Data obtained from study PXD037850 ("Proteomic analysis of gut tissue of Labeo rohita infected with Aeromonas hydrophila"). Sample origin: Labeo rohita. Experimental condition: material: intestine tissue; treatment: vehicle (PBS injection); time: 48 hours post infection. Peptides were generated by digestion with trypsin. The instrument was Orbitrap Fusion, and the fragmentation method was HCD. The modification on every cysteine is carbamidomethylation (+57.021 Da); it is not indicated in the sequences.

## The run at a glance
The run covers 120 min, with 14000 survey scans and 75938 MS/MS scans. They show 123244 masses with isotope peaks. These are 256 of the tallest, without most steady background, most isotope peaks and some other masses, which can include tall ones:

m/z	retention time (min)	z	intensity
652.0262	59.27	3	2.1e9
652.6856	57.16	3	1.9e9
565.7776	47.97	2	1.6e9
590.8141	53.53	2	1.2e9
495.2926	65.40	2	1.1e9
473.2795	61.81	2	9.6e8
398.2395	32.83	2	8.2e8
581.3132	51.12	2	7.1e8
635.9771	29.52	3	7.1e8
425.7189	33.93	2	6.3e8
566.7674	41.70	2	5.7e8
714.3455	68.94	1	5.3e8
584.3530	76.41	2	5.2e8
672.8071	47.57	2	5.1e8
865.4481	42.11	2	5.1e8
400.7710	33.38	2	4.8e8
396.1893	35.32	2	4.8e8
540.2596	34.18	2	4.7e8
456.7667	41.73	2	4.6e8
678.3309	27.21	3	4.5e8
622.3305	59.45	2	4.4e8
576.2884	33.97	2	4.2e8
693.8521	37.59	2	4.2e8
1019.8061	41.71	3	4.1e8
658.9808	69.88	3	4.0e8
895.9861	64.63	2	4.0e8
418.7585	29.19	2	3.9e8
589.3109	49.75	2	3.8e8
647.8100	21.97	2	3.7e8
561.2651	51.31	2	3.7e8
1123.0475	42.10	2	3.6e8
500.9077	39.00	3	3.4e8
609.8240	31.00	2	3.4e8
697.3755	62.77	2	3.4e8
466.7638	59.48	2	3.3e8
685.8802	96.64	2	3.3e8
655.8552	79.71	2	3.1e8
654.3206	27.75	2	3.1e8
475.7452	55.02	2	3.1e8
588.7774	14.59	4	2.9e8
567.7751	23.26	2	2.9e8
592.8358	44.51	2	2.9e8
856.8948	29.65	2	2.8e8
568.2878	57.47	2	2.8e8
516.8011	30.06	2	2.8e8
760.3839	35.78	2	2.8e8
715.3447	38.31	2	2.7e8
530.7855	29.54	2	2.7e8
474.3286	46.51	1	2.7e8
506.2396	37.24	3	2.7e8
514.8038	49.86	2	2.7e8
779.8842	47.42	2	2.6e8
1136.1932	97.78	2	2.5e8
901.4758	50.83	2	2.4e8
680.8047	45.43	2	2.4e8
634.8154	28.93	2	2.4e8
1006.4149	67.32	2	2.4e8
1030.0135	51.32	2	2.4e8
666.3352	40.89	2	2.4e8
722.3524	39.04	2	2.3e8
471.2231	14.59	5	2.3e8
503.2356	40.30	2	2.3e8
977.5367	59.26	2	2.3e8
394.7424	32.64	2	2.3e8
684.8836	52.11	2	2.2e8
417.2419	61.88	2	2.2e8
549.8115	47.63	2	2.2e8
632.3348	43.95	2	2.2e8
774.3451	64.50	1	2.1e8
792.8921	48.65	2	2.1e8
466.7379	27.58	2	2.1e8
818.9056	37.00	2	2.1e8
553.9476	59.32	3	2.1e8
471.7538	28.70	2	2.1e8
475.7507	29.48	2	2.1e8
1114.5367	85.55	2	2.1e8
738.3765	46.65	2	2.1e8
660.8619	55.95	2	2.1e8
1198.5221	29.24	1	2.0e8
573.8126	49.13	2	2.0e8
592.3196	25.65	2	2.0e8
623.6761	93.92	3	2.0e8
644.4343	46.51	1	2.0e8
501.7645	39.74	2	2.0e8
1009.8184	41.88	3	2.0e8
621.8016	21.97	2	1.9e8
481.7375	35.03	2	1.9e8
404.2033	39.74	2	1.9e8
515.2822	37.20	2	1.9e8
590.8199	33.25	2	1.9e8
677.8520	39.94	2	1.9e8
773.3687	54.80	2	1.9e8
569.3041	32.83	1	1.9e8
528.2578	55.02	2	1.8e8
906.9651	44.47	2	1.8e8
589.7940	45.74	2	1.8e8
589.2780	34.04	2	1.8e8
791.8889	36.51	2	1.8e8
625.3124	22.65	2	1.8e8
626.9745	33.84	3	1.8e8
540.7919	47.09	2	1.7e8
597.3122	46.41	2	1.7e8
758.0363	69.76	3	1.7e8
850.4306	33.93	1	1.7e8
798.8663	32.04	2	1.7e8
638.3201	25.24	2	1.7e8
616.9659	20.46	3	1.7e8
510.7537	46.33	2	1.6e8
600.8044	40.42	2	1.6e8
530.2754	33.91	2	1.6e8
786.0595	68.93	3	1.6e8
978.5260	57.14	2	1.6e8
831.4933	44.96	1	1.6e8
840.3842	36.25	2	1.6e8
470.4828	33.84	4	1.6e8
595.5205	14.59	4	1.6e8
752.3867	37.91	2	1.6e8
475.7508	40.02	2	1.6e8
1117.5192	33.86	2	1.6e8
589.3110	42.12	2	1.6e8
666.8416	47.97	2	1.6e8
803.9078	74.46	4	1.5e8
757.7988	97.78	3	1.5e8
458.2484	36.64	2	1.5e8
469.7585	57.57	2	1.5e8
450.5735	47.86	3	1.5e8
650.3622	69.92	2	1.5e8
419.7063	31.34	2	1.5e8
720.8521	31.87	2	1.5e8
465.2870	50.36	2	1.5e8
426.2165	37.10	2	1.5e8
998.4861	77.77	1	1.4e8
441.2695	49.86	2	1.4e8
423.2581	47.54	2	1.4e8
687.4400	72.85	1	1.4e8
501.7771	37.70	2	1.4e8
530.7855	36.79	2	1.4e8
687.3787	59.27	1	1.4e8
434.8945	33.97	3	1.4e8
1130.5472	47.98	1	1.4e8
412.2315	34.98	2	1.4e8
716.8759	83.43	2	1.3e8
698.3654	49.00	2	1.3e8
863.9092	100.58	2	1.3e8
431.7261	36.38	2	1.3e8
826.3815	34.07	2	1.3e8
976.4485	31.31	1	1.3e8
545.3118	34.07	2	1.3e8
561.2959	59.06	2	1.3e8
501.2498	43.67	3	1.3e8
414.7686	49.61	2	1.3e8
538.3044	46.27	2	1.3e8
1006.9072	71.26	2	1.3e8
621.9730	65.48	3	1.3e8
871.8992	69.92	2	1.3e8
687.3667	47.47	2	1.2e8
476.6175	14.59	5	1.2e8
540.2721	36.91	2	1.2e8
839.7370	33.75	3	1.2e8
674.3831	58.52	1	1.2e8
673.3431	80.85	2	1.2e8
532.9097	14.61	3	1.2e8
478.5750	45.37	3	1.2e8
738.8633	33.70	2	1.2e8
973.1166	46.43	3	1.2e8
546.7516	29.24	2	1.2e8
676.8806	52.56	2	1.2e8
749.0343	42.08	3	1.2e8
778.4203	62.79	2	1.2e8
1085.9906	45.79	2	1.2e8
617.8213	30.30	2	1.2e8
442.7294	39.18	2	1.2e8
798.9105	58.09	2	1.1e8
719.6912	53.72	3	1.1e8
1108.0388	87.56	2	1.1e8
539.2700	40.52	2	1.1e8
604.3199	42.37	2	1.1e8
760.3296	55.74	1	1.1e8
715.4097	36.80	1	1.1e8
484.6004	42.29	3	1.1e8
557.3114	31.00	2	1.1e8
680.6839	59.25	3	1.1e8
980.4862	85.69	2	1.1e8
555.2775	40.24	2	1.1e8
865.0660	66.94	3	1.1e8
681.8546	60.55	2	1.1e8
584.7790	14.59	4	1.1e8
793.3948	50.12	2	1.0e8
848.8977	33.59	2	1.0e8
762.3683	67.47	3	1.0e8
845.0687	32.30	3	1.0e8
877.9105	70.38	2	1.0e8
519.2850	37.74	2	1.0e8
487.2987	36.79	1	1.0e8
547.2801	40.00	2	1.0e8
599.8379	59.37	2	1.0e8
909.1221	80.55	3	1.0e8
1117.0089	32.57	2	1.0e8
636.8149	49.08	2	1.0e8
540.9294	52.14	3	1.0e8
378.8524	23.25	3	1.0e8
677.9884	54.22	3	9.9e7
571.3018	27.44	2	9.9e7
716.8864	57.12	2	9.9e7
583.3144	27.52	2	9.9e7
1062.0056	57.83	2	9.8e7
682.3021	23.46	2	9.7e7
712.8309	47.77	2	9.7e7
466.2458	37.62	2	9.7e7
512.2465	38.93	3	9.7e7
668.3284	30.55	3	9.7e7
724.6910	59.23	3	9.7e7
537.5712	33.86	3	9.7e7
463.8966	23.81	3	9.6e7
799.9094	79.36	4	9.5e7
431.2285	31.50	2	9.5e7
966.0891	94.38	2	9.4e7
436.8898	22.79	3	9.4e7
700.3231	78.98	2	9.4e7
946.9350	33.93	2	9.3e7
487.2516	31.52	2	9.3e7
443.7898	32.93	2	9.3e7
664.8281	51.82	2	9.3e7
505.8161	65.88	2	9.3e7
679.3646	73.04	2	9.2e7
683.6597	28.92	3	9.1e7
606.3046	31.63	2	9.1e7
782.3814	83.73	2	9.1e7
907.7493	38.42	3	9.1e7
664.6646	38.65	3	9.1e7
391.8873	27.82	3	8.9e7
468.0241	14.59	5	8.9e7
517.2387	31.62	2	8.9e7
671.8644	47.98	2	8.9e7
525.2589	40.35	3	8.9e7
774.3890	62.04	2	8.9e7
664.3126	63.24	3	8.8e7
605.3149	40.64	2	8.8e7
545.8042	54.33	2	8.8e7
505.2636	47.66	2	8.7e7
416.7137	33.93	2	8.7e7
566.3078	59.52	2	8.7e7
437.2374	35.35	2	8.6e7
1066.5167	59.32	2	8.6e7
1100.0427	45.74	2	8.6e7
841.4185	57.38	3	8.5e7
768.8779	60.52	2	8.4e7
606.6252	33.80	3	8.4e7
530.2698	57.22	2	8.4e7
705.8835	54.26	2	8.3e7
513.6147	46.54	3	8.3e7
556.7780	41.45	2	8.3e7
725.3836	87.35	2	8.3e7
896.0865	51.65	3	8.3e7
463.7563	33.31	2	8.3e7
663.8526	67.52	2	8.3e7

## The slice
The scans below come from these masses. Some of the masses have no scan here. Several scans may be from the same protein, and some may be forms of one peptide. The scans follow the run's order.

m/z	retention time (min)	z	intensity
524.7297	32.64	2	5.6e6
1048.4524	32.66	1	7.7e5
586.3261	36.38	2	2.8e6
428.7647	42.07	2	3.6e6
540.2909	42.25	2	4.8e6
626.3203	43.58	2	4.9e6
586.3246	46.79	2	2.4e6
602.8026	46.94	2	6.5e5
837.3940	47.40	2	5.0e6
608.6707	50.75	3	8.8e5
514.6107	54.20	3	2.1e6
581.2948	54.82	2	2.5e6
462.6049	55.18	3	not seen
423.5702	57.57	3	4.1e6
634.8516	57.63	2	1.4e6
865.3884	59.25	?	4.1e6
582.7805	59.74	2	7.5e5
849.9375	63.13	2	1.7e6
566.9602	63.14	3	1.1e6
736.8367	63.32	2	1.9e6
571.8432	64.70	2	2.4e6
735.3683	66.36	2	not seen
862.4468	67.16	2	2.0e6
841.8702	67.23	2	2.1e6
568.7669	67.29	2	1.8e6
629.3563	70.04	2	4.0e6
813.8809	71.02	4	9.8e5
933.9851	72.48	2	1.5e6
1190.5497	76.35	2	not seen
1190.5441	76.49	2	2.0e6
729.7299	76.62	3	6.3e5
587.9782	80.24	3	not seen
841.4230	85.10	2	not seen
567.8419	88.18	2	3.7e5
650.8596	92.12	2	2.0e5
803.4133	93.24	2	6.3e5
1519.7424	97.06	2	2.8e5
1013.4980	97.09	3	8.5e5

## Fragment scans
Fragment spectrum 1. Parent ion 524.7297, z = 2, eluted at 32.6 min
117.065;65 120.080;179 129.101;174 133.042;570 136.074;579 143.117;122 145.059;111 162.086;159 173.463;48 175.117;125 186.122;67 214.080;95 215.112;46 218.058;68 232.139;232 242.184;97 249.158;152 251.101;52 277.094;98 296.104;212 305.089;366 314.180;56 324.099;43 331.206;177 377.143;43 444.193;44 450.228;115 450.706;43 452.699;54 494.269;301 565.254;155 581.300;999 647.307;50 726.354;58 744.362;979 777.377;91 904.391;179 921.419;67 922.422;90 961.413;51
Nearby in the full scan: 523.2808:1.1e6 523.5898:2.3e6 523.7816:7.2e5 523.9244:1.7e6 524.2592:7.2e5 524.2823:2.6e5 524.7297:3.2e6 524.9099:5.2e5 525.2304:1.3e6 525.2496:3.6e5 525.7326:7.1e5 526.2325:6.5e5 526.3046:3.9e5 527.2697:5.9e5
Fragment assignments:
175.12 → y1
232.14 → y2
331.21 → y3
494.27 → y4
581.30 → y5
744.36 → y6
904.39 → y7
452.70 → y7++
961.41 → y8
145.06 → b2
305.09 → b3
215.11 → y2-NH3
314.18 → y3-NH3
726.35 → y6-H2O
117.07 → a2
277.09 → a3
218.06 → int(GC)
251.10 → int(YS)
296.10 → int(CY-CO)
324.10 → int(CY)
133.04 → immonium C(cam)
136.07 → immonium Y
Proposed sequence: SGCYSYVGR (0.99)
From: Metalloendopeptidase (H4Q32_001438, A0ABQ8MI51)

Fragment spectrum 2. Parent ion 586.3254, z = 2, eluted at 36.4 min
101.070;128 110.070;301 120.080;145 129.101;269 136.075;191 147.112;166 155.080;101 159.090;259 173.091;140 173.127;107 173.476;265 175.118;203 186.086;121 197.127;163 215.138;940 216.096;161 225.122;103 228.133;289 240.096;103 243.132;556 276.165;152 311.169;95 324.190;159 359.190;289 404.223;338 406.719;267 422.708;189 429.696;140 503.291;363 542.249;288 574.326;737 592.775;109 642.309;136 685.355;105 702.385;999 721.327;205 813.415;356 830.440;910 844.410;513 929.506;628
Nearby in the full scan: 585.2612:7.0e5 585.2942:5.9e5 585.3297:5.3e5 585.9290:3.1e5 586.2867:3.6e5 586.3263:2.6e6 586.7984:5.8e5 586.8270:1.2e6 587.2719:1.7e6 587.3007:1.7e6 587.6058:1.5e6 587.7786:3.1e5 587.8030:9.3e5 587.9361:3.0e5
Fragment assignments:
175.12 → y1
276.17 → y2
404.22 → y3
503.29 → y4
574.33 → y5
702.39 → y6
830.44 → y7
929.51 → y8
243.13 → b2
685.36 → y6-NH3
813.42 → y7-NH3
406.72 → y7-H2O++
225.12 → b2-H2O
324.19 → b3-H2O
215.14 → a2
228.13 → int(VQ)
101.07 → immonium Q
Proposed sequence: EIVQQAVQTR (0.99)
From: UPF0160 mitochondrial (ROHU_016561, A0A498NJE4)

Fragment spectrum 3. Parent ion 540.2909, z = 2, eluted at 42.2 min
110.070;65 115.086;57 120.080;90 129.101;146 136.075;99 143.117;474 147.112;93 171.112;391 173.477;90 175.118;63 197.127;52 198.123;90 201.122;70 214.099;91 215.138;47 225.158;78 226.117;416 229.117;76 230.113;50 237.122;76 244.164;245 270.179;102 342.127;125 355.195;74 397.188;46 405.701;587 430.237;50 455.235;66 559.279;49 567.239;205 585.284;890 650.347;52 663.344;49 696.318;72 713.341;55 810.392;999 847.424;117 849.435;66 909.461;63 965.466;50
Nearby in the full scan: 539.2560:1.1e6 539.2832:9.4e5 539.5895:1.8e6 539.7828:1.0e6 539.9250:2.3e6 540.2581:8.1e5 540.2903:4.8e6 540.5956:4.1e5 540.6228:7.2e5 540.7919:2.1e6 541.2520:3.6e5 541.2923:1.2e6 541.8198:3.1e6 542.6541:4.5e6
Fragment assignments:
147.11 → y1
244.16 → y2
585.28 → y5
713.34 → y6
810.39 → y7
405.70 → y7++
909.46 → y8
455.24 → y8++
171.11 → b2
270.18 → b3
129.10 → y1-H2O
355.20 → y3-H2O
696.32 → y6-NH3
397.19 → y7-NH3++
143.12 → a2
197.13 → int(VP)
198.12 → int(PQ-CO)
226.12 → int(PQ)
342.13 → int(PDE)
567.24 → int(PQPDE)
Proposed sequence: GIVPQPDEPK (0.99)
From: Metalloendopeptidase (H4Q32_001438, A0ABQ8MI51)

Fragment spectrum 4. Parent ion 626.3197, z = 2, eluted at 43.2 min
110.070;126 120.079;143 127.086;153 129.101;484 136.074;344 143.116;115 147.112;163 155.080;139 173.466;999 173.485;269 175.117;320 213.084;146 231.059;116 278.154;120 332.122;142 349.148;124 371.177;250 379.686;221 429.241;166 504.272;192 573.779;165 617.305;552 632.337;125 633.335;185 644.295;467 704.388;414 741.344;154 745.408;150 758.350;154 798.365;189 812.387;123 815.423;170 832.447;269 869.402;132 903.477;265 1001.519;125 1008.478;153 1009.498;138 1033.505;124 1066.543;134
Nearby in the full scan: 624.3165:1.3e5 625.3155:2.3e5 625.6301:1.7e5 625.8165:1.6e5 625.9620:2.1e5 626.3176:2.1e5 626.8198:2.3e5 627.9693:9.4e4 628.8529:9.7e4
Fragment assignments:
175.12 → y1
504.27 → y4
704.39 → y6
832.45 → y7
903.48 → y8
1066.54 → y9
349.15 → b3
815.42 → y7-NH3
332.12 → b3-NH3
617.31 → parent-H2O++
136.07 → immonium Y
Proposed sequence: QGYAQTVSLER (0.99)
From: Metalloendopeptidase (H4Q32_001438, A0ABQ8MI51)

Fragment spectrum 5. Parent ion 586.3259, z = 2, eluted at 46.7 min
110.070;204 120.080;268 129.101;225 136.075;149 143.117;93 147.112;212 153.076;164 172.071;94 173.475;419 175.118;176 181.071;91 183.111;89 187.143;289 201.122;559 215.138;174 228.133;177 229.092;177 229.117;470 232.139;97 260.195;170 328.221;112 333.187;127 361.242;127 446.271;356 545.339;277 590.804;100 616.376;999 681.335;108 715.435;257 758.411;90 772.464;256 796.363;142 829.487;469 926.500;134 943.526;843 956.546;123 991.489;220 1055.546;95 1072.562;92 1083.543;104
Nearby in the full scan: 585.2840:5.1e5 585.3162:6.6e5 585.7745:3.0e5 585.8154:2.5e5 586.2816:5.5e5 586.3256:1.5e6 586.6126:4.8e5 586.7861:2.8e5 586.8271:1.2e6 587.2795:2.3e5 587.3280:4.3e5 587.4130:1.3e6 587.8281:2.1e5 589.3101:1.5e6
Fragment assignments:
175.12 → y1
232.14 → y2
333.19 → y3
446.27 → y4
545.34 → y5
616.38 → y6
772.46 → y8
829.49 → y9
943.53 → y10
1072.56 → y11
229.12 → b2
926.50 → y10-NH3
1055.55 → y11-NH3
201.12 → a2
172.07 → int(NG)
187.14 → int(LT-CO)
215.14 → int(LT)
228.13 → int(GVA)
229.09 → int(NGG)
Proposed sequence: VENGGVAVLTGR (0.99)
From: Apoptosis-inducing factor 1, mitochondrial (ROHU_018357, A0A498NF81)

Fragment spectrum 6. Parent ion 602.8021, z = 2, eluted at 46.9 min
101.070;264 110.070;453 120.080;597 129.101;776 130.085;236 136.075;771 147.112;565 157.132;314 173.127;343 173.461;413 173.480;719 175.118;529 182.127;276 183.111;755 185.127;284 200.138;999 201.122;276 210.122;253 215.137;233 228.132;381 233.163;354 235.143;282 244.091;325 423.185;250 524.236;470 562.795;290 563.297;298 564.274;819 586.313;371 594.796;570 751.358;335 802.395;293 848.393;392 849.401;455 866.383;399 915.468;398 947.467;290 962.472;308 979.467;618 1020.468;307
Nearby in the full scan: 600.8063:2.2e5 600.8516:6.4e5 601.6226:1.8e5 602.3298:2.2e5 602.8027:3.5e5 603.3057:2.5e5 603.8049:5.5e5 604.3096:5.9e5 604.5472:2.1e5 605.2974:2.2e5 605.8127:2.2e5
Fragment assignments:
175.12 → y1
564.27 → y4
849.40 → y7
1020.47 → y9
185.13 → b2
157.13 → a2
136.08 → immonium Y
Proposed sequence: LAGNGLDPYER (0.80)
From: RNA-binding protein 4.1 (H4Q32_001765, A0ABQ8MIW3), if the peptide is right

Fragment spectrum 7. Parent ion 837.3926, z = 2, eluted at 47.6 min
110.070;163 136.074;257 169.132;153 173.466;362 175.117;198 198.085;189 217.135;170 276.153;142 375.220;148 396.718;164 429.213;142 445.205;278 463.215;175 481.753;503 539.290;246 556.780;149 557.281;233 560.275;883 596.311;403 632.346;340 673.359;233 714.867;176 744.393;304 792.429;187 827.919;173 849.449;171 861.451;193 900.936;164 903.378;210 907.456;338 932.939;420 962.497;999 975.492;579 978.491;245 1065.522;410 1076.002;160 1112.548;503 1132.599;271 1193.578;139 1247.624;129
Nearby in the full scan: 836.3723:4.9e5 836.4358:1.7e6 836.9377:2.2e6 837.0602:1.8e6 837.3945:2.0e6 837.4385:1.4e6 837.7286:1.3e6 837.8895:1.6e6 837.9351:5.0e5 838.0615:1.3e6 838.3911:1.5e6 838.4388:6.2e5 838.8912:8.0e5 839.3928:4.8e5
Fragment assignments: none
Proposed sequence: unassigned

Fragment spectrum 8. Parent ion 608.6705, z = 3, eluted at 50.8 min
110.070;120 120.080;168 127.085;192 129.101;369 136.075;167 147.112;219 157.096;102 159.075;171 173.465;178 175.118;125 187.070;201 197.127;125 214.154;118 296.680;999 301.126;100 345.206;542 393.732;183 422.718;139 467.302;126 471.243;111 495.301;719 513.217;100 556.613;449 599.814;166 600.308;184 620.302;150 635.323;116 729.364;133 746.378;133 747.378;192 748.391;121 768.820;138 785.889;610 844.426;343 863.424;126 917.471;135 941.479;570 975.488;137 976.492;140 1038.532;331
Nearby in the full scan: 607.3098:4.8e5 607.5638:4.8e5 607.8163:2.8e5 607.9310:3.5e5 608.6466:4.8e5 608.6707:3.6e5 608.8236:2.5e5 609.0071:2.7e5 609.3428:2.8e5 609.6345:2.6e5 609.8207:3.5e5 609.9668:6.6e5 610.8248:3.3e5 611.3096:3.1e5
Fragment assignments:
175.12 → y1
747.38 → y7
844.43 → y8
422.72 → y8++
941.48 → y9
471.24 → y9++
1038.53 → y10
495.30 → b5
296.68 → b6++
345.21 → b7++
393.73 → b8++
729.36 → y7-H2O
467.30 → a5
Proposed sequence: RPGAIPPPPPPPSSGIMR (0.90)
From: RNA-binding protein 4.1 (H4Q32_001765, A0ABQ8MIW3)

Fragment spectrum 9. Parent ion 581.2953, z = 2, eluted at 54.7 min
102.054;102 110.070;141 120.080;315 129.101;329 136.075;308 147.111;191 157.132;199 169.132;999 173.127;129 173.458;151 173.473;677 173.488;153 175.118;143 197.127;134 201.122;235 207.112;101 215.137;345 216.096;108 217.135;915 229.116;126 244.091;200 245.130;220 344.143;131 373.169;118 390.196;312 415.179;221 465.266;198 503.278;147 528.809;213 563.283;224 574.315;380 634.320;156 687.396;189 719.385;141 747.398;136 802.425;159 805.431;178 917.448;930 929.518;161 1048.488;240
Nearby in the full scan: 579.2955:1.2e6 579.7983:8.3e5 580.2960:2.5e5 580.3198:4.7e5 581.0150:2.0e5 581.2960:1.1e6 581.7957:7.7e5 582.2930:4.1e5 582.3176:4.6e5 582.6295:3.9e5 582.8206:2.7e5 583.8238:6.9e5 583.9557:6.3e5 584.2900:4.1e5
Fragment assignments:
147.11 → y1
390.20 → y3
503.28 → y4
574.32 → y5
687.40 → y6
802.43 → y7
917.45 → y8
1048.49 → y9
245.13 → b2
129.10 → y1-H2O
373.17 → y3-NH3
217.14 → a2
344.14 → int(DDI)
415.18 → int(DDIA)
102.05 → immonium E
Proposed sequence: LMDDIAINEK (0.99)
From: Metalloendopeptidase (H4Q32_001438, A0ABQ8MI51)

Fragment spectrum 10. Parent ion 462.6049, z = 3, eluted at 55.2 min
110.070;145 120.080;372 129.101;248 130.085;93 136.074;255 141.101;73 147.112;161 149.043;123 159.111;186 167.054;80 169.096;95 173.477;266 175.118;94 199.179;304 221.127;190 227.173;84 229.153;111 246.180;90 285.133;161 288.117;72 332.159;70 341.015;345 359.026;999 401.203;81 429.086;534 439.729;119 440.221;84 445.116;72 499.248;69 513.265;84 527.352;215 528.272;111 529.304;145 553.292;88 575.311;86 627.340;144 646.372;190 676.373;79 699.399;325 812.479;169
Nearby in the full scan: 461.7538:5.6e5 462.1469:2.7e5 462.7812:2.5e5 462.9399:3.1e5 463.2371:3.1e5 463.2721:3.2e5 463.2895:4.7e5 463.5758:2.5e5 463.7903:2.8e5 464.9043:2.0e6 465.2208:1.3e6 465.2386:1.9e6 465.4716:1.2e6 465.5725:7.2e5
Fragment assignments:
147.11 → y1
246.18 → y2
646.37 → y6
528.27 → b5
627.34 → b6
129.10 → y1-H2O
130.09 → y1-NH3
229.15 → y2-NH3
Proposed sequence: KEGVNVITDALVK (0.90)
From: Apoptosis-inducing factor 1, mitochondrial (ROHU_018357, A0A498NF81)

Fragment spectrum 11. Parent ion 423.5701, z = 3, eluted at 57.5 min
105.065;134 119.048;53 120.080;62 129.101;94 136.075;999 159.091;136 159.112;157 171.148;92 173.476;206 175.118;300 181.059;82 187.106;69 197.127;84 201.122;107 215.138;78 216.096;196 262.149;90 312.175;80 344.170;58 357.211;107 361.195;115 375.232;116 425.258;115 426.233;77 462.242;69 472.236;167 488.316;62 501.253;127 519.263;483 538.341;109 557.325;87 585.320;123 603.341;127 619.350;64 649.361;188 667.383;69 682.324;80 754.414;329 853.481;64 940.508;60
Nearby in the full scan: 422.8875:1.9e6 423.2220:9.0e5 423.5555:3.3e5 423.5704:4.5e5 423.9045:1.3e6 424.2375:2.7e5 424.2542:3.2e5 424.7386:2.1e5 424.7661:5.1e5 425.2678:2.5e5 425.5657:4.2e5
Fragment assignments:
175.12 → y1
312.18 → y2
425.26 → y3
538.34 → y4
667.38 → y5
754.41 → y6
853.48 → y7
940.51 → y8
216.10 → b2
462.24 → y8-NH3++
Proposed sequence: SQLSVSELLHR (0.99)
From: Metalloendopeptidase (H4Q32_001438, A0ABQ8MI51)
Probably co-isolated: KLDDLYGTWR, 3+, precursor 422.89. Ions: b3 357.21, y2 361.20, b4 472.24, y4 519.26, b5 585.32, y5 682.32

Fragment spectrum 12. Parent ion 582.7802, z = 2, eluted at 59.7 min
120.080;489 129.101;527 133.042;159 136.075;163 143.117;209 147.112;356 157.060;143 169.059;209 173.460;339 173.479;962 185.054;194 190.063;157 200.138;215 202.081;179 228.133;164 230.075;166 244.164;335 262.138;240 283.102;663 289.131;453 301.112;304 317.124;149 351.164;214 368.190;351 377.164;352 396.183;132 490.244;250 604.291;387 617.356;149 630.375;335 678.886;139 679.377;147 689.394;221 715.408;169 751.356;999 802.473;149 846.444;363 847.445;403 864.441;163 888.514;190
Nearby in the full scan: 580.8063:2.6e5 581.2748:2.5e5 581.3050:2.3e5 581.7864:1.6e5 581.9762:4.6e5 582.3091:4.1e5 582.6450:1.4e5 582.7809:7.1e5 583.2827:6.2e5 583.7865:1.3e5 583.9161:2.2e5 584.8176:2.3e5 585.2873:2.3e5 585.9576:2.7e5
Fragment assignments:
147.11 → y1
262.14 → y2
377.16 → y3
490.24 → y4
604.29 → y5
751.36 → y6
864.44 → y7
301.11 → b3
129.10 → y1-H2O
169.06 → b2-H2O
283.10 → b3-H2O
396.18 → b4-H2O
200.14 → int(NI-CO)
228.13 → int(NI)
120.08 → immonium F
Proposed sequence: EGNIFNIDDK (0.99)
From: C3/C5 convertase (ROHU_007297, A0A498MH19)

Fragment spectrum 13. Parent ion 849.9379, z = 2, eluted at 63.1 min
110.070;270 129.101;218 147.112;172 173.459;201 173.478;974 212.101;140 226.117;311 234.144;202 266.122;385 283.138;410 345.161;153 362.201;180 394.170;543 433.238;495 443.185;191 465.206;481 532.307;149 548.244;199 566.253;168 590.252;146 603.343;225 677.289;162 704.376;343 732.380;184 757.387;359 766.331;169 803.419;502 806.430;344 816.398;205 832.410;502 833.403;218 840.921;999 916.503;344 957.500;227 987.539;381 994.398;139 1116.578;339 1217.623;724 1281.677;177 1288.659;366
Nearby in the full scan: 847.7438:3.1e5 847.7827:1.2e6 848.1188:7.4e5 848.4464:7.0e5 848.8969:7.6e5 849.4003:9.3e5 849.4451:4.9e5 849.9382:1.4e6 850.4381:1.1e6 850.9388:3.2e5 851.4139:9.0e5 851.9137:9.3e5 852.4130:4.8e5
Fragment assignments:
147.11 → y1
234.14 → y2
362.20 → y3
433.24 → y4
532.31 → y5
603.34 → y6
732.38 → y7
803.42 → y8
916.50 → y9
987.54 → y10
1116.58 → y11
1217.62 → y12
1288.66 → y13
757.39 → y15++
283.14 → b3
129.10 → y1-H2O
394.17 → b4-NH3
465.21 → b5-NH3
566.25 → b6-NH3
766.33 → b8-NH3
840.92 → parent-H2O++
226.12 → int(PQ)
Proposed sequence: QGPQATEAIAEAVAQSK (0.99)
From: Apoptosis-inducing factor 1, mitochondrial (ROHU_018357, A0A498NF81)

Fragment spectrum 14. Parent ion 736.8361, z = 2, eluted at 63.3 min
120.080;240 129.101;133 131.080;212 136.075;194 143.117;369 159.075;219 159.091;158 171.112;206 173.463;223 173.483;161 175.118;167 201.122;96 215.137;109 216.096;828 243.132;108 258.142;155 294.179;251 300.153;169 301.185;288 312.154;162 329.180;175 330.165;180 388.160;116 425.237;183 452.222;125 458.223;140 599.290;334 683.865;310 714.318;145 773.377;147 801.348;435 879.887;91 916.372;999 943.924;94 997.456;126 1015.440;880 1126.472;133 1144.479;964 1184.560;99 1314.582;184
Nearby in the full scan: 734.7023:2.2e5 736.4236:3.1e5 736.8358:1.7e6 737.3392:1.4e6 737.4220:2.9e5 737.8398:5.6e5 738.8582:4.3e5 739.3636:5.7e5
Fragment assignments:
175.12 → y1
452.22 → y4
599.29 → y5
714.32 → y6
801.35 → y7
916.37 → y8
1015.44 → y9
1144.48 → y10
1314.58 → y12
159.08 → b2
216.10 → b3
329.18 → b4
458.22 → b5
1126.47 → y10-H2O
131.08 → a2
301.19 → a4
143.12 → int(GL-CO)
171.11 → int(GL)
215.14 → int(LE-CO)
243.13 → int(LE)
300.15 → int(GLE)
120.08 → immonium F
136.08 → immonium Y
Proposed sequence: SAGLEVDSDFGGYR (0.99)
From: Apoptosis-inducing factor 1, mitochondrial (ROHU_018357, A0A498NF81)

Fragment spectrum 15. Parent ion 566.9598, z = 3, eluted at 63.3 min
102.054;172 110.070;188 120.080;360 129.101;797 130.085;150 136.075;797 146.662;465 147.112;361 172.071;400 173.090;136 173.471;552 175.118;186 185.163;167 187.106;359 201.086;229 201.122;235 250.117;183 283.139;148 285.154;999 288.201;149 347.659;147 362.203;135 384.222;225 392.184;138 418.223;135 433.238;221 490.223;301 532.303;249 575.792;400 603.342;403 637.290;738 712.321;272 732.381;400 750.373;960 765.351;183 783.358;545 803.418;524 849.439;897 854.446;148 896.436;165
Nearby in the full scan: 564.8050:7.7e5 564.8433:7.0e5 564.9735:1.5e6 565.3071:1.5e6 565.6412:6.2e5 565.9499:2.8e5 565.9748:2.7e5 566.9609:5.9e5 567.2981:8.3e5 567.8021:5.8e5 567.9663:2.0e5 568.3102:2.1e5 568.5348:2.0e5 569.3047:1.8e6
The same neutral mass as scan 13, at another charge and at about the same time. Recurring here: that scan's b3, y1, y3, y4, y5, y6, y7 and y8.
Fragment assignments:
147.11 → y1
362.20 → y3
433.24 → y4
532.30 → y5
603.34 → y6
732.38 → y7
803.42 → y8
283.14 → b3
712.32 → b7
783.36 → b8
896.44 → b9
129.10 → y1-H2O
130.09 → y1-NH3
173.09 → y3-NH3++
765.35 → b8-H2O
102.05 → immonium E
Proposed sequence: QGPQATEAIAEAVAQSK (0.99)
From: Apoptosis-inducing factor 1, mitochondrial (ROHU_018357, A0A498NF81)
Probably co-isolated: NGLVLFGNDGK, 2+, precursor 567.30. Ions: b2 172.07, b3 285.15, b4 384.22, y5 490.22, y6 637.29, y7 750.37, y8 849.44

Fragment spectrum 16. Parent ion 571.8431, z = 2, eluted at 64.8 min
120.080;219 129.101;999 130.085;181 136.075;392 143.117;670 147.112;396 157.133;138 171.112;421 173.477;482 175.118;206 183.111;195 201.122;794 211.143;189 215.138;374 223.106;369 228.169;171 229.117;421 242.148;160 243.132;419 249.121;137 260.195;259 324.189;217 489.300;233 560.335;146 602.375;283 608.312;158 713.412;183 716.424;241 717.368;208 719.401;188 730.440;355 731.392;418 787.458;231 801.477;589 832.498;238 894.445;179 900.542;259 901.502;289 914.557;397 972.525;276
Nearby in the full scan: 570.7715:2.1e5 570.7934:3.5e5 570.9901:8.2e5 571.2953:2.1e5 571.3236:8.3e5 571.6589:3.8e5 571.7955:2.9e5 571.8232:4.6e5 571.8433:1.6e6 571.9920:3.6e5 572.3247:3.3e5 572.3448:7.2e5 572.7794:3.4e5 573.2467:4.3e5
Fragment assignments:
147.11 → y1
260.20 → y2
489.30 → y4
730.44 → y6
801.48 → y7
914.56 → y8
229.12 → b2
129.10 → y1-H2O
130.09 → y1-NH3
713.41 → y6-NH3
324.19 → b3-H2O
201.12 → a2
Proposed sequence: EVLAQLTQLK (0.99)
From: UPF0160 mitochondrial (ROHU_016561, A0A498NJE4)

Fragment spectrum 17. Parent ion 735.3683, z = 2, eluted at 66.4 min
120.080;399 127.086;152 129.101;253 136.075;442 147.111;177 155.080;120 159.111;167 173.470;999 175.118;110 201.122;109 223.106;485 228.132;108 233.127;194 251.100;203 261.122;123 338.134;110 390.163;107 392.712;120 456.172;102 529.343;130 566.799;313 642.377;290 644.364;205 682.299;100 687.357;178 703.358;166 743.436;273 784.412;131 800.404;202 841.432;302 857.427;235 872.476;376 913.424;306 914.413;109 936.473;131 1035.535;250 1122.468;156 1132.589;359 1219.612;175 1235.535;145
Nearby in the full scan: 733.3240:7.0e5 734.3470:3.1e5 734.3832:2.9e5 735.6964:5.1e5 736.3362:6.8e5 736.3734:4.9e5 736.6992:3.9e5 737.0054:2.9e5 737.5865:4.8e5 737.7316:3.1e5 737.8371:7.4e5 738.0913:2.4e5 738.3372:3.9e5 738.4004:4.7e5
Fragment assignments:
175.12 → y1
529.34 → y4
644.36 → y5
743.44 → y6
872.48 → y7
1035.54 → y8
1132.59 → y9
566.80 → y9++
1219.61 → y10
251.10 → b2
338.13 → b3
223.11 → a2
390.16 → int(PYE)
136.08 → immonium Y
Proposed sequence: SYSPYEVDIIQR (0.99)
From: Metalloendopeptidase (H4Q32_001438, A0ABQ8MI51)

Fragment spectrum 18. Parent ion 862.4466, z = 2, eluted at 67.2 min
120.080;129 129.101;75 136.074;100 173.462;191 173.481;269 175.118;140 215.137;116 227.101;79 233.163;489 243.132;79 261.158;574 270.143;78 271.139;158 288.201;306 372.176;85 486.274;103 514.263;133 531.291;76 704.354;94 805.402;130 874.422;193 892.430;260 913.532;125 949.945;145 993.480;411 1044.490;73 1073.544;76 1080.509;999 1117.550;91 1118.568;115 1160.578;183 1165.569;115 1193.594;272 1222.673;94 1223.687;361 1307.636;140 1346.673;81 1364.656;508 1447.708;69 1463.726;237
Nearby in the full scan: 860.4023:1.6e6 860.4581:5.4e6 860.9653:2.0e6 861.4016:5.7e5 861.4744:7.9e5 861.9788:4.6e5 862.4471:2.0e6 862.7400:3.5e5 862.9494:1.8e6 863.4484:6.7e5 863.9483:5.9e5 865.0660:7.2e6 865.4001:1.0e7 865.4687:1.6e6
Fragment assignments:
175.12 → y1
288.20 → y2
704.35 → y6
805.40 → y7
892.43 → y8
993.48 → y9
1080.51 → y10
1193.59 → y11
1307.64 → y12
1364.66 → y13
1463.73 → y14
261.16 → b2
531.29 → b5
874.42 → y8-H2O
514.26 → b5-NH3
233.16 → a2
271.14 → int(VGN)
120.08 → immonium F
Proposed sequence: IFVGNLSTSTTAEDLR (0.99)
From: RNA-binding protein 4.1 (H4Q32_001765, A0ABQ8MIW3)

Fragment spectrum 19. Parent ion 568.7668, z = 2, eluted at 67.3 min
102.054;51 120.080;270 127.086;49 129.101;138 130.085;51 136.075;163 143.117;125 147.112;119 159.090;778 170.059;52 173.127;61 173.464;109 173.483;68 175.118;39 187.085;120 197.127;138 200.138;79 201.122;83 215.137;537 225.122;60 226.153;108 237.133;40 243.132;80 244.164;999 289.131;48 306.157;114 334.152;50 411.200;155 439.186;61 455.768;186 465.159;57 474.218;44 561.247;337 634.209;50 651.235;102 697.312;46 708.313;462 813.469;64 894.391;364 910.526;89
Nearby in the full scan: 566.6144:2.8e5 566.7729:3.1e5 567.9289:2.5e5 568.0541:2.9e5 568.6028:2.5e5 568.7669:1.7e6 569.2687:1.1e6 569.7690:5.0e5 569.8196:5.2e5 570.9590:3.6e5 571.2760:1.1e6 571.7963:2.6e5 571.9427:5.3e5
Fragment assignments:
147.11 → y1
244.16 → y2
474.22 → y4
561.25 → y5
708.31 → y6
894.39 → y7
243.13 → b2
129.10 → y1-H2O
130.09 → y1-NH3
226.15 → y2-H2O
439.19 → y7-NH3++
225.12 → b2-H2O
411.20 → b3-H2O
102.05 → a1
215.14 → a2
306.16 → int(WF-CO)
334.15 → int(WF)
465.16 → int(FSDD)
120.08 → immonium F
159.09 → immonium W
Proposed sequence: ELWFSDDPK (0.99)
From: Apoptosis-inducing factor 1, mitochondrial (ROHU_018357, A0A498NF81)

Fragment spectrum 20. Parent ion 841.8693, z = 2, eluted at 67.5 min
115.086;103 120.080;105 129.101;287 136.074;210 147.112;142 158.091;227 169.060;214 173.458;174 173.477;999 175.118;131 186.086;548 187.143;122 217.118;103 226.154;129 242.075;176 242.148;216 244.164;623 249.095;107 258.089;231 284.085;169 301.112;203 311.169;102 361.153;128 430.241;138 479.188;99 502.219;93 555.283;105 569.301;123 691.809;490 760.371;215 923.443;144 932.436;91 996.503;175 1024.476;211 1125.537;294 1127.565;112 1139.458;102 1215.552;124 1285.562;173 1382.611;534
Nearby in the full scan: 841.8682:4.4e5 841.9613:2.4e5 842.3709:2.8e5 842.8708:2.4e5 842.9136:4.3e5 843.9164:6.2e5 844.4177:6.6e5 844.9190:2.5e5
Fragment assignments:
147.11 → y1
244.16 → y2
430.24 → y3
760.37 → y6
923.44 → y7
1024.48 → y8
1125.54 → y9
1285.56 → y10
1382.61 → y11
691.81 → y11++
186.09 → b2
301.11 → b3
129.10 → y1-H2O
226.15 → y2-H2O
169.06 → b2-NH3
284.09 → b3-NH3
158.09 → a2
258.09 → int(PC)
136.07 → immonium Y
Proposed sequence: NADPCTTYGCLWPK (0.99)
From: Metalloendopeptidase (H4Q32_001438, A0ABQ8MI51)

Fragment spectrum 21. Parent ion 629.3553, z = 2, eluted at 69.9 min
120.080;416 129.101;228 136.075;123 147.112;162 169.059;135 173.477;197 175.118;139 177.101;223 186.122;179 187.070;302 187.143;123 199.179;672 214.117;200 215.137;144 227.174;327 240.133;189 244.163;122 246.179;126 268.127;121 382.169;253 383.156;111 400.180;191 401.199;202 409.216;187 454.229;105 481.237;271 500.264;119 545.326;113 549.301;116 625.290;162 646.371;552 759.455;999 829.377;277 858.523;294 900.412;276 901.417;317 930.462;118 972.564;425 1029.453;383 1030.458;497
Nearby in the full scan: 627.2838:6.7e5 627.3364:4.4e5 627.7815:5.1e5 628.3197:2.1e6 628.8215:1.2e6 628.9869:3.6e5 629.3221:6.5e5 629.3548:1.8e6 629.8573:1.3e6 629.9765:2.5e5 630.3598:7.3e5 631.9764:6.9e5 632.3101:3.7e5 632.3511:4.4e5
Relative to scan 10, the neutral mass is about 128.10 Da lighter. The peaks in common include scan 10's y1, y2 and y6. Moved by the same mass: scan 10's b5 to 400.18 (b4 here).
Fragment assignments:
147.11 → y1
246.18 → y2
545.33 → y5
646.37 → y6
759.46 → y7
858.52 → y8
972.56 → y9
187.07 → b2
400.18 → b4
129.10 → y1-H2O
169.06 → b2-H2O
268.13 → b3-H2O
382.17 → b4-H2O
383.16 → b4-NH3
481.24 → b5-H2O
186.12 → int(VN-CO)
187.14 → int(IT-CO)
214.12 → int(VN)
215.14 → int(IT)
401.20 → int(ITDA)
Proposed sequence: EGVNVITDALVK (0.99)
From: Apoptosis-inducing factor 1, mitochondrial (ROHU_018357, A0A498NF81)
Probably co-isolated: LLEAGFTDSFR, 2+, precursor 628.32. Ions: y1 175.12, b2 227.17, y3 409.22, y5 625.29, y7 829.38, y8 900.41, y9 1029.45

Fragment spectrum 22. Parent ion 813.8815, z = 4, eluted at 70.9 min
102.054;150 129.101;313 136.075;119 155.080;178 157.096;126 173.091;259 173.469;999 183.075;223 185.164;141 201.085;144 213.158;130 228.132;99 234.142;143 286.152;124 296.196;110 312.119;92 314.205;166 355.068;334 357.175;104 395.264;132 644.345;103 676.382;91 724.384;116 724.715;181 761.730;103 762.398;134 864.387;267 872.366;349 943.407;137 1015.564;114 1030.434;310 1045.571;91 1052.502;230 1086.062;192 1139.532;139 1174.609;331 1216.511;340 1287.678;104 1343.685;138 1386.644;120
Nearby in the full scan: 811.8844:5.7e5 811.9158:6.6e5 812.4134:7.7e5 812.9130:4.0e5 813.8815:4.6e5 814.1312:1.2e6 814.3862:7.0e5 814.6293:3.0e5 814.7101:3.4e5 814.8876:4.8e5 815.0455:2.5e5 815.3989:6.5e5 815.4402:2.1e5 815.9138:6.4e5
Fragment assignments: none
Proposed sequence: unassigned

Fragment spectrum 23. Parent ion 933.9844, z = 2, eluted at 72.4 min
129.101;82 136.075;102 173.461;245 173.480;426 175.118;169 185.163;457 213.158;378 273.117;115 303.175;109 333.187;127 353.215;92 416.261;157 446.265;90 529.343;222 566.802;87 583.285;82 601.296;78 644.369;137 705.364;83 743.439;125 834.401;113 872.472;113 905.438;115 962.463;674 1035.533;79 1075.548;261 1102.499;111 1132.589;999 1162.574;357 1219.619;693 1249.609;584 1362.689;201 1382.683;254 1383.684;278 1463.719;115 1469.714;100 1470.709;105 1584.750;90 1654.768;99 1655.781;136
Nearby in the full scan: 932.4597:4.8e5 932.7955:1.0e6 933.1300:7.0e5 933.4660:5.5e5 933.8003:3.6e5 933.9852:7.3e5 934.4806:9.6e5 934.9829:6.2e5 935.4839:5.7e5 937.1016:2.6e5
Against scan 17, this peptide measures about 397.23 Da heavier. Shared peaks include scan 17's y4, y5, y6, y7, y8, y9, y9++ and y10.
Fragment assignments:
175.12 → y1
303.18 → y2
416.26 → y3
529.34 → y4
644.37 → y5
743.44 → y6
872.47 → y7
1035.53 → y8
1132.59 → y9
566.80 → y9++
1219.62 → y10
1382.68 → y11
1469.71 → y12
213.16 → b2
185.16 → a2
273.12 → int(ANS)
136.08 → immonium Y
1383.68 → y11 iso1
1470.71 → y12 iso1
Proposed sequence: VIANSYSPYEVDIIQR (0.99)
From: Metalloendopeptidase (H4Q32_001438, A0ABQ8MI51)

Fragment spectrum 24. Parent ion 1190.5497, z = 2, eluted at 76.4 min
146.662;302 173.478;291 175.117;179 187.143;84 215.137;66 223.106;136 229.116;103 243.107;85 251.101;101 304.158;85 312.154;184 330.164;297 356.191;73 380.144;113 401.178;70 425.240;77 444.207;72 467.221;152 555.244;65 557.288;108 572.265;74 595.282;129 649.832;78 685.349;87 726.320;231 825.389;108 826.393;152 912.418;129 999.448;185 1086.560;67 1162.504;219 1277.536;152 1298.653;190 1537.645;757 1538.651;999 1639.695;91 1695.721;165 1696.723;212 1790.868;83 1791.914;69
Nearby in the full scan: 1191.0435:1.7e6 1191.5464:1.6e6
Fragment assignments:
175.12 → y1
304.16 → y2
467.22 → y3
595.28 → y4
726.32 → y5
825.39 → y6
912.42 → y7
999.45 → y8
1162.50 → y9
1277.54 → y10
1537.65 → y12
1695.72 → y14
229.12 → b2
330.16 → b3
557.29 → b5
685.35 → b6
312.15 → b3-H2O
425.24 → b4-H2O
826.39 → b8-NH3
1538.65 → b14-NH3
187.14 → int(TL-CO)
215.14 → int(TL)
223.11 → int(YS-CO)
243.11 → int(NQ)
251.10 → int(YS)
356.19 → int(LNQ)
401.18 → int(NQGT)
444.21 → int(DTLN)
1696.72 → y14 iso1
Proposed sequence: IDTLNQGTPYDYSSVMQYER (0.90)
From: Metalloendopeptidase (H4Q32_001438, A0ABQ8MI51)

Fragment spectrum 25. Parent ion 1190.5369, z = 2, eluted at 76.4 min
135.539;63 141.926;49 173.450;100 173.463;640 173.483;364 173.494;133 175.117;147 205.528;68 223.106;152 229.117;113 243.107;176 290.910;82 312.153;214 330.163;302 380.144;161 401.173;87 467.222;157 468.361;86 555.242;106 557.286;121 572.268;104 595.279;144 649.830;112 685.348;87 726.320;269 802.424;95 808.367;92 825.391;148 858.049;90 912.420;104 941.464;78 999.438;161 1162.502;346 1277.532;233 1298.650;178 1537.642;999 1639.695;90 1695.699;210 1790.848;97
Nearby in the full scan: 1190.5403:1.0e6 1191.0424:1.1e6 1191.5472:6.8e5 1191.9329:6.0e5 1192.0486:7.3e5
Same precursor as scan 24 and at about the same time. Recurring here: scan 24's y5, y6, y7, y8, y9, y10, y12 and y14.
Fragment assignments:
175.12 → y1
467.22 → y3
595.28 → y4
726.32 → y5
825.39 → y6
912.42 → y7
999.44 → y8
1162.50 → y9
1277.53 → y10
1537.64 → y12
1695.70 → y14
229.12 → b2
330.16 → b3
557.29 → b5
685.35 → b6
808.37 → y6-NH3
312.15 → b3-H2O
243.11 → int(NQ)
401.17 → int(NQGT)
Proposed sequence: IDTLNQGTPYDYSSVMQYER (0.99)
From: Metalloendopeptidase (H4Q32_001438, A0ABQ8MI51)

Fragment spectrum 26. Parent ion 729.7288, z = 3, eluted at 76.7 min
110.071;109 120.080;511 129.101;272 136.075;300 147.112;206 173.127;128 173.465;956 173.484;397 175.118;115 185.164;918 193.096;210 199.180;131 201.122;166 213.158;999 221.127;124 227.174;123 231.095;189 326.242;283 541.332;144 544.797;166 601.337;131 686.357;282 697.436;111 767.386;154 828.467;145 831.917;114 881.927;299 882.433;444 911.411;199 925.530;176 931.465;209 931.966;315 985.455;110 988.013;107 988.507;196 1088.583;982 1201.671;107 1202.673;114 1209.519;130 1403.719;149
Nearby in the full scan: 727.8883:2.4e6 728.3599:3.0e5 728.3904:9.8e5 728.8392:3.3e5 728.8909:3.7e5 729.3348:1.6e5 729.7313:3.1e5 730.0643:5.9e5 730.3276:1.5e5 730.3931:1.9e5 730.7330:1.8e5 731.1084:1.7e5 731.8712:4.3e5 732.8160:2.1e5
Fragment assignments:
147.11 → y1
541.33 → y5
697.44 → y6
828.47 → y7
1088.58 → y9
544.80 → y9++
1201.67 → y10
601.34 → y10++
1403.72 → y12
881.93 → y15++
931.47 → y16++
988.01 → y17++
213.16 → b2
326.24 → b3
129.10 → y1-H2O
185.16 → a2
173.13 → int(VT-CO)
199.18 → int(LI-CO)
201.12 → int(VT)
227.17 → int(LI)
231.10 → int(TE)
136.08 → immonium Y
882.43 → y15++ iso1
931.97 → y16++ iso1
988.51 → y17++ iso1
1202.67 → y10 iso1
Proposed sequence: VLIVTEESDLPYMRPPLSK (0.99)
From: Apoptosis-inducing factor 1, mitochondrial (ROHU_018357, A0A498NF81)

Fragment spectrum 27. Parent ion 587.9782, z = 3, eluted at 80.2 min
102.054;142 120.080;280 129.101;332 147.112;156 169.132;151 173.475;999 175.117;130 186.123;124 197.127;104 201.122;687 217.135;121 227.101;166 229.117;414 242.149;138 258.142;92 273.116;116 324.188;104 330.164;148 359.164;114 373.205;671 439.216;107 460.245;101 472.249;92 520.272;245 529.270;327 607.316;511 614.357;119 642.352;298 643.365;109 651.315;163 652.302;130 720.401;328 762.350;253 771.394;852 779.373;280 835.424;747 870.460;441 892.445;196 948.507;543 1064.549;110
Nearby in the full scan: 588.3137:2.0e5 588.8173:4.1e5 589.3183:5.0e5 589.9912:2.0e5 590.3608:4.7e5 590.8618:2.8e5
Fragment assignments:
147.11 → y1
373.21 → y3
520.27 → y4
651.32 → y5
779.37 → y6
892.45 → y7
359.16 → b3
472.25 → b4
529.27 → b5
642.35 → b6
771.39 → b7
870.46 → b8
129.10 → y1-H2O
258.14 → y2-H2O
762.35 → y6-NH3
614.36 → a6
227.10 → int(PE)
242.15 → int(IQ)
102.05 → immonium E
120.08 → immonium F
Proposed sequence: RSDLGLEVIQMFPEK (0.99)
From: Apoptosis-inducing factor 1, mitochondrial (ROHU_018357, A0A498NF81)
Probably co-isolated: EVIDIFEGVR, 2+, precursor 588.82. Ions: y1 175.12, b2 229.12, y4 460.25, y5 607.32, y6 720.40, y7 835.42, y8 948.51

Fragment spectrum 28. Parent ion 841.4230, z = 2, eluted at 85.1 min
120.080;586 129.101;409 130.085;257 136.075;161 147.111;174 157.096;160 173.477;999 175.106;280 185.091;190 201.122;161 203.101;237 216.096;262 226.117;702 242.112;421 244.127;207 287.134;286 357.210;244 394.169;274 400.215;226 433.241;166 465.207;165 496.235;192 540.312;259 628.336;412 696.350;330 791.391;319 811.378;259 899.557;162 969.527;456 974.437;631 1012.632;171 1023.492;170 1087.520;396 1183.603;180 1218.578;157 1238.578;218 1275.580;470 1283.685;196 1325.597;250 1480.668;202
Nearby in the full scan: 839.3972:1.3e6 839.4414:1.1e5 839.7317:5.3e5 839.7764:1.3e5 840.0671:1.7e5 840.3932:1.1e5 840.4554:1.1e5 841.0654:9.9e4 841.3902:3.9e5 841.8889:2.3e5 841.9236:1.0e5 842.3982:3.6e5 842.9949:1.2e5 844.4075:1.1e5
Fragment assignments:
147.11 → y1
433.24 → y4
394.17 → b4
465.21 → b5
129.10 → y1-H2O
130.09 → y1-NH3
969.53 → y10-H2O
Proposed sequence: (pyro)-QGPQATEAIAEAVAQSK (0.90)
From: Apoptosis-inducing factor 1, mitochondrial (ROHU_018357, A0A498NF81)

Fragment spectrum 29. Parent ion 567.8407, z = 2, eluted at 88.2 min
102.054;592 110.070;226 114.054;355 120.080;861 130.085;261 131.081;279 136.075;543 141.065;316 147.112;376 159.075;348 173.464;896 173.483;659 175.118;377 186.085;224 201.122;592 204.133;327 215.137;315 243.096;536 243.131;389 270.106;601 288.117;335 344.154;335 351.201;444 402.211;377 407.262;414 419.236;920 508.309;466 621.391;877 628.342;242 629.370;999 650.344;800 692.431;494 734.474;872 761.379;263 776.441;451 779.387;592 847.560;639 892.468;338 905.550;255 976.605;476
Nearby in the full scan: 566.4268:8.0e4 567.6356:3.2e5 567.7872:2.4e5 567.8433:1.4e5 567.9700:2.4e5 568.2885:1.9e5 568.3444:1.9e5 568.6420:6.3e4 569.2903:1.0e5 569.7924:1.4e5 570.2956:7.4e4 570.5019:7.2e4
Fragment assignments:
147.11 → y1
407.26 → y3
508.31 → y4
621.39 → y5
734.47 → y6
847.56 → y7
976.61 → y8
159.08 → b2
288.12 → b3
130.09 → y1-NH3
141.07 → b2-H2O
270.11 → b3-H2O
131.08 → a2
102.05 → immonium E
120.08 → immonium F
Proposed sequence: ASELLLTFLK (0.99)
From: Apoptosis-inducing factor 1, mitochondrial (ROHU_018357, A0A498NF81)

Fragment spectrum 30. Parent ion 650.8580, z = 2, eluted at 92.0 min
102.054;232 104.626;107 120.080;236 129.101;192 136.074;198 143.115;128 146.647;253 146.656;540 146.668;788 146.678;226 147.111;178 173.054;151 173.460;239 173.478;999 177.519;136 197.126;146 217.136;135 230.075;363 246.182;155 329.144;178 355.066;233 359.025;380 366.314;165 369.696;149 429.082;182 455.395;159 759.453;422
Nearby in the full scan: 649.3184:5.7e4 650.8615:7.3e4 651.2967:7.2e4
Relative to scan 21, this peptide measures about 43.01 Da heavier. Shared peaks include scan 21's y1, y2 and y7. Shifted by that mass: that scan's b2 to 230.08.
Fragment assignments:
147.11 → y1
246.18 → y2
759.45 → y7
173.05 → b1
230.08 → b2
329.14 → b3
129.10 → y1-H2O
102.05 → immonium E
Proposed sequence: (carb)-EGVNVITDALVK (0.90)
From: Apoptosis-inducing factor 1, mitochondrial (ROHU_018357, A0A498NF81)

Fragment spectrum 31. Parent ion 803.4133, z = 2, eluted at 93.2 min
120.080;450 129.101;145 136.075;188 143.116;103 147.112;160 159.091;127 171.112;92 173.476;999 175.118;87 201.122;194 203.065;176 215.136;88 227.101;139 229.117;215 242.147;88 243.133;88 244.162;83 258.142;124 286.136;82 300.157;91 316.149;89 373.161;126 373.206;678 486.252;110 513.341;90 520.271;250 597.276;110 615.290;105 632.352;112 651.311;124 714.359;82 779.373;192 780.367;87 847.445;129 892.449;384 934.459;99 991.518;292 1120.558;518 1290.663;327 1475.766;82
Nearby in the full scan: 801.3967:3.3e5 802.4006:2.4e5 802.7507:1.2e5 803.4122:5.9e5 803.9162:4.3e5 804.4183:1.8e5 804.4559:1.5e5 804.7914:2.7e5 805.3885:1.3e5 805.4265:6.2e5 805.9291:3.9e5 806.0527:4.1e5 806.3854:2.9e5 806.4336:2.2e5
Against scan 27, the neutral mass is about 156.10 Da lighter. Recurring here: scan 27's y1, y3, y4, y5, y6 and y7. Shifted by that mass: scan 27's b3 to 203.07 (b2 here), b4 to 316.15 (b3 here), b6 to 486.25 (b5 here), b7 to 615.29 (b6 here), b8 to 714.36 (b7 here).
Fragment assignments:
147.11 → y1
373.21 → y3
520.27 → y4
651.31 → y5
779.37 → y6
892.45 → y7
991.52 → y8
1120.56 → y9
1290.66 → y11
203.07 → b2
316.15 → b3
486.25 → b5
615.29 → b6
714.36 → b7
129.10 → y1-H2O
258.14 → y2-H2O
597.28 → b6-H2O
143.12 → int(LG-CO)
171.11 → int(LG)
201.12 → int(DL-CO)
215.14 → int(LE-CO)
227.10 → int(PE)
229.12 → int(DL)
242.15 → int(IQ)
243.13 → int(LE)
286.14 → int(DLG)
120.08 → immonium F
Proposed sequence: SDLGLEVIQMFPEK (0.99)
From: Apoptosis-inducing factor 1, mitochondrial (ROHU_018357, A0A498NF81)

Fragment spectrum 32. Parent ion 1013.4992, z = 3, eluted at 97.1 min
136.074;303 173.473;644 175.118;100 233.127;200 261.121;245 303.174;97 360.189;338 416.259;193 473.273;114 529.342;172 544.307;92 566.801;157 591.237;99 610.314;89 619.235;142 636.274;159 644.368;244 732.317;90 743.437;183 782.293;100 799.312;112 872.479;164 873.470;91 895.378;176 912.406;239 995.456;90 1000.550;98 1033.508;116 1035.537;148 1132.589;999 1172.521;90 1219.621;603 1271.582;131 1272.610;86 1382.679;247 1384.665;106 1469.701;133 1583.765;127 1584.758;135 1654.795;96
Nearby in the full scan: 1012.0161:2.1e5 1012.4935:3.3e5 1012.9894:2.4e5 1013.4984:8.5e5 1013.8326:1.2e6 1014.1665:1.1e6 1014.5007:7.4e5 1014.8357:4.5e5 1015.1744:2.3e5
Relative to scan 23, the neutral mass is about 1171.52 Da heavier. Shared peaks include scan 23's y6, y7, y8, y9, y9++, y10, y11 and y12. Moved by the same mass: scan 23's b2 to 1384.67 (b12 here).
Fragment assignments:
175.12 → y1
303.17 → y2
416.26 → y3
529.34 → y4
644.37 → y5
743.44 → y6
872.48 → y7
1035.54 → y8
1132.59 → y9
566.80 → y9++
1219.62 → y10
610.31 → y10++
1382.68 → y11
1469.70 → y12
1583.77 → y13
1654.80 → y14
799.31 → b7
912.41 → b8
1172.52 → b10
1271.58 → b11
1384.67 → b12
619.24 → b6-NH3
782.29 → b7-NH3
895.38 → b8-NH3
233.13 → int(PY-CO)
261.12 → int(PY)
360.19 → int(PYV)
473.27 → int(VYIP)
544.31 → int(PYVIA)
136.07 → immonium Y
1584.76 → y13 iso1
Proposed sequence: YSDGNVYIPYVIANSYSPYEVDIIQR (0.99)
From: Metalloendopeptidase (H4Q32_001438, A0ABQ8MI51)

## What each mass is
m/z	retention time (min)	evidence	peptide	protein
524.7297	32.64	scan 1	SGCYSYVGR	Metalloendopeptidase (A0ABQ8MI51)
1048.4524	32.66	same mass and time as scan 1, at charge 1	SGCYSYVGR	Metalloendopeptidase (A0ABQ8MI51)
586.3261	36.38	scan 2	EIVQQAVQTR	UPF0160 mitochondrial (A0A498NJE4)
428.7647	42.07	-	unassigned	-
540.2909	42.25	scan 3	GIVPQPDEPK	Metalloendopeptidase (A0ABQ8MI51)
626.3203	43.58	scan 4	QGYAQTVSLER	Metalloendopeptidase (A0ABQ8MI51)
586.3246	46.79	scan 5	VENGGVAVLTGR	Apoptosis-inducing factor 1, mitochondrial (A0A498NF81)
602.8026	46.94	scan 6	LAGNGLDPYER (uncertain)	RNA-binding protein 4.1 (A0ABQ8MIW3), if the peptide is right
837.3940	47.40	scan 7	unassigned	-
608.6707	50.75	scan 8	RPGAIPPPPPPPSSGIMR	RNA-binding protein 4.1 (A0ABQ8MIW3)
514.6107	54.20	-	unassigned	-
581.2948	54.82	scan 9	LMDDIAINEK	Metalloendopeptidase (A0ABQ8MI51)
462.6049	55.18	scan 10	KEGVNVITDALVK	Apoptosis-inducing factor 1, mitochondrial (A0A498NF81)
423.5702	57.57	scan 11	SQLSVSELLHR	Metalloendopeptidase (A0ABQ8MI51)
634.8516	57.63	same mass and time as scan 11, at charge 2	SQLSVSELLHR	Metalloendopeptidase (A0ABQ8MI51)
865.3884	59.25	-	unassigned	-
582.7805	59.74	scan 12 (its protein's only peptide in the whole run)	EGNIFNIDDK	C3/C5 convertase (A0A498MH19) (rests on one peptide)
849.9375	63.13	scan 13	QGPQATEAIAEAVAQSK	Apoptosis-inducing factor 1, mitochondrial (A0A498NF81)
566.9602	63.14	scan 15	QGPQATEAIAEAVAQSK	Apoptosis-inducing factor 1, mitochondrial (A0A498NF81)
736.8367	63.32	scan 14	SAGLEVDSDFGGYR	Apoptosis-inducing factor 1, mitochondrial (A0A498NF81)
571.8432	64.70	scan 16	EVLAQLTQLK	UPF0160 mitochondrial (A0A498NJE4)
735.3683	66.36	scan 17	SYSPYEVDIIQR	Metalloendopeptidase (A0ABQ8MI51)
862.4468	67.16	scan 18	IFVGNLSTSTTAEDLR	RNA-binding protein 4.1 (A0ABQ8MIW3)
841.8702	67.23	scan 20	NADPCTTYGCLWPK	Metalloendopeptidase (A0ABQ8MI51)
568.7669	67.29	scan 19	ELWFSDDPK	Apoptosis-inducing factor 1, mitochondrial (A0A498NF81)
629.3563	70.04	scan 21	EGVNVITDALVK	Apoptosis-inducing factor 1, mitochondrial (A0A498NF81)
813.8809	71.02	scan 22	unassigned	-
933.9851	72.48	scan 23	VIANSYSPYEVDIIQR	Metalloendopeptidase (A0ABQ8MI51)
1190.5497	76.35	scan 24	IDTLNQGTPYDYSSVMQYER	Metalloendopeptidase (A0ABQ8MI51)
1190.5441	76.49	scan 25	IDTLNQGTPYDYSSVMQYER	Metalloendopeptidase (A0ABQ8MI51)
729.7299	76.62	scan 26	VLIVTEESDLPYMRPPLSK	Apoptosis-inducing factor 1, mitochondrial (A0A498NF81)
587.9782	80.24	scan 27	RSDLGLEVIQMFPEK	Apoptosis-inducing factor 1, mitochondrial (A0A498NF81)
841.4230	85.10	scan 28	(pyro)-QGPQATEAIAEAVAQSK	Apoptosis-inducing factor 1, mitochondrial (A0A498NF81)
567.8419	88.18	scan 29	ASELLLTFLK	Apoptosis-inducing factor 1, mitochondrial (A0A498NF81)
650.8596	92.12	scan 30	(carb)-EGVNVITDALVK	Apoptosis-inducing factor 1, mitochondrial (A0A498NF81)
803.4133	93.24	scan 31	SDLGLEVIQMFPEK	Apoptosis-inducing factor 1, mitochondrial (A0A498NF81)
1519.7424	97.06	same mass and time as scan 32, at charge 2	YSDGNVYIPYVIANSYSPYEVDIIQR	Metalloendopeptidase (A0ABQ8MI51)
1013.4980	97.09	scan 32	YSDGNVYIPYVIANSYSPYEVDIIQR	Metalloendopeptidase (A0ABQ8MI51)

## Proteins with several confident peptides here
- Scans 1, 3, 4, 9, 11, 17, 20, 23, 24, 25 and 32: 10 peptides of Metalloendopeptidase (H4Q32_001438, A0ABQ8MI51). These scans cover residues 307-317, 321-380, 409-428 and 478-497 of its 805 residues.
- Scans 2 and 16: 2 peptides of UPF0160 mitochondrial (ROHU_016561, A0A498NJE4). These scans cover residues 197-206 and 298-307 of its 430 residues.
- Scans 5, 10, 13, 14, 15, 19, 21, 26, 27, 28, 29, 30 and 31: 10 peptides of Apoptosis-inducing factor 1, mitochondrial (ROHU_018357, A0A498NF81). These scans cover residues 22-31, 304-320, 443-470, 504-515, 606-620, 641-653 and 692-705 of its 894 residues.
- Scans 8 and 18: 2 peptides of RNA-binding protein 4.1 (H4Q32_001765, A0ABQ8MIW3). These scans cover residues 238-255 and 429-444 of its 1238 residues. Scan 6 may belong here too.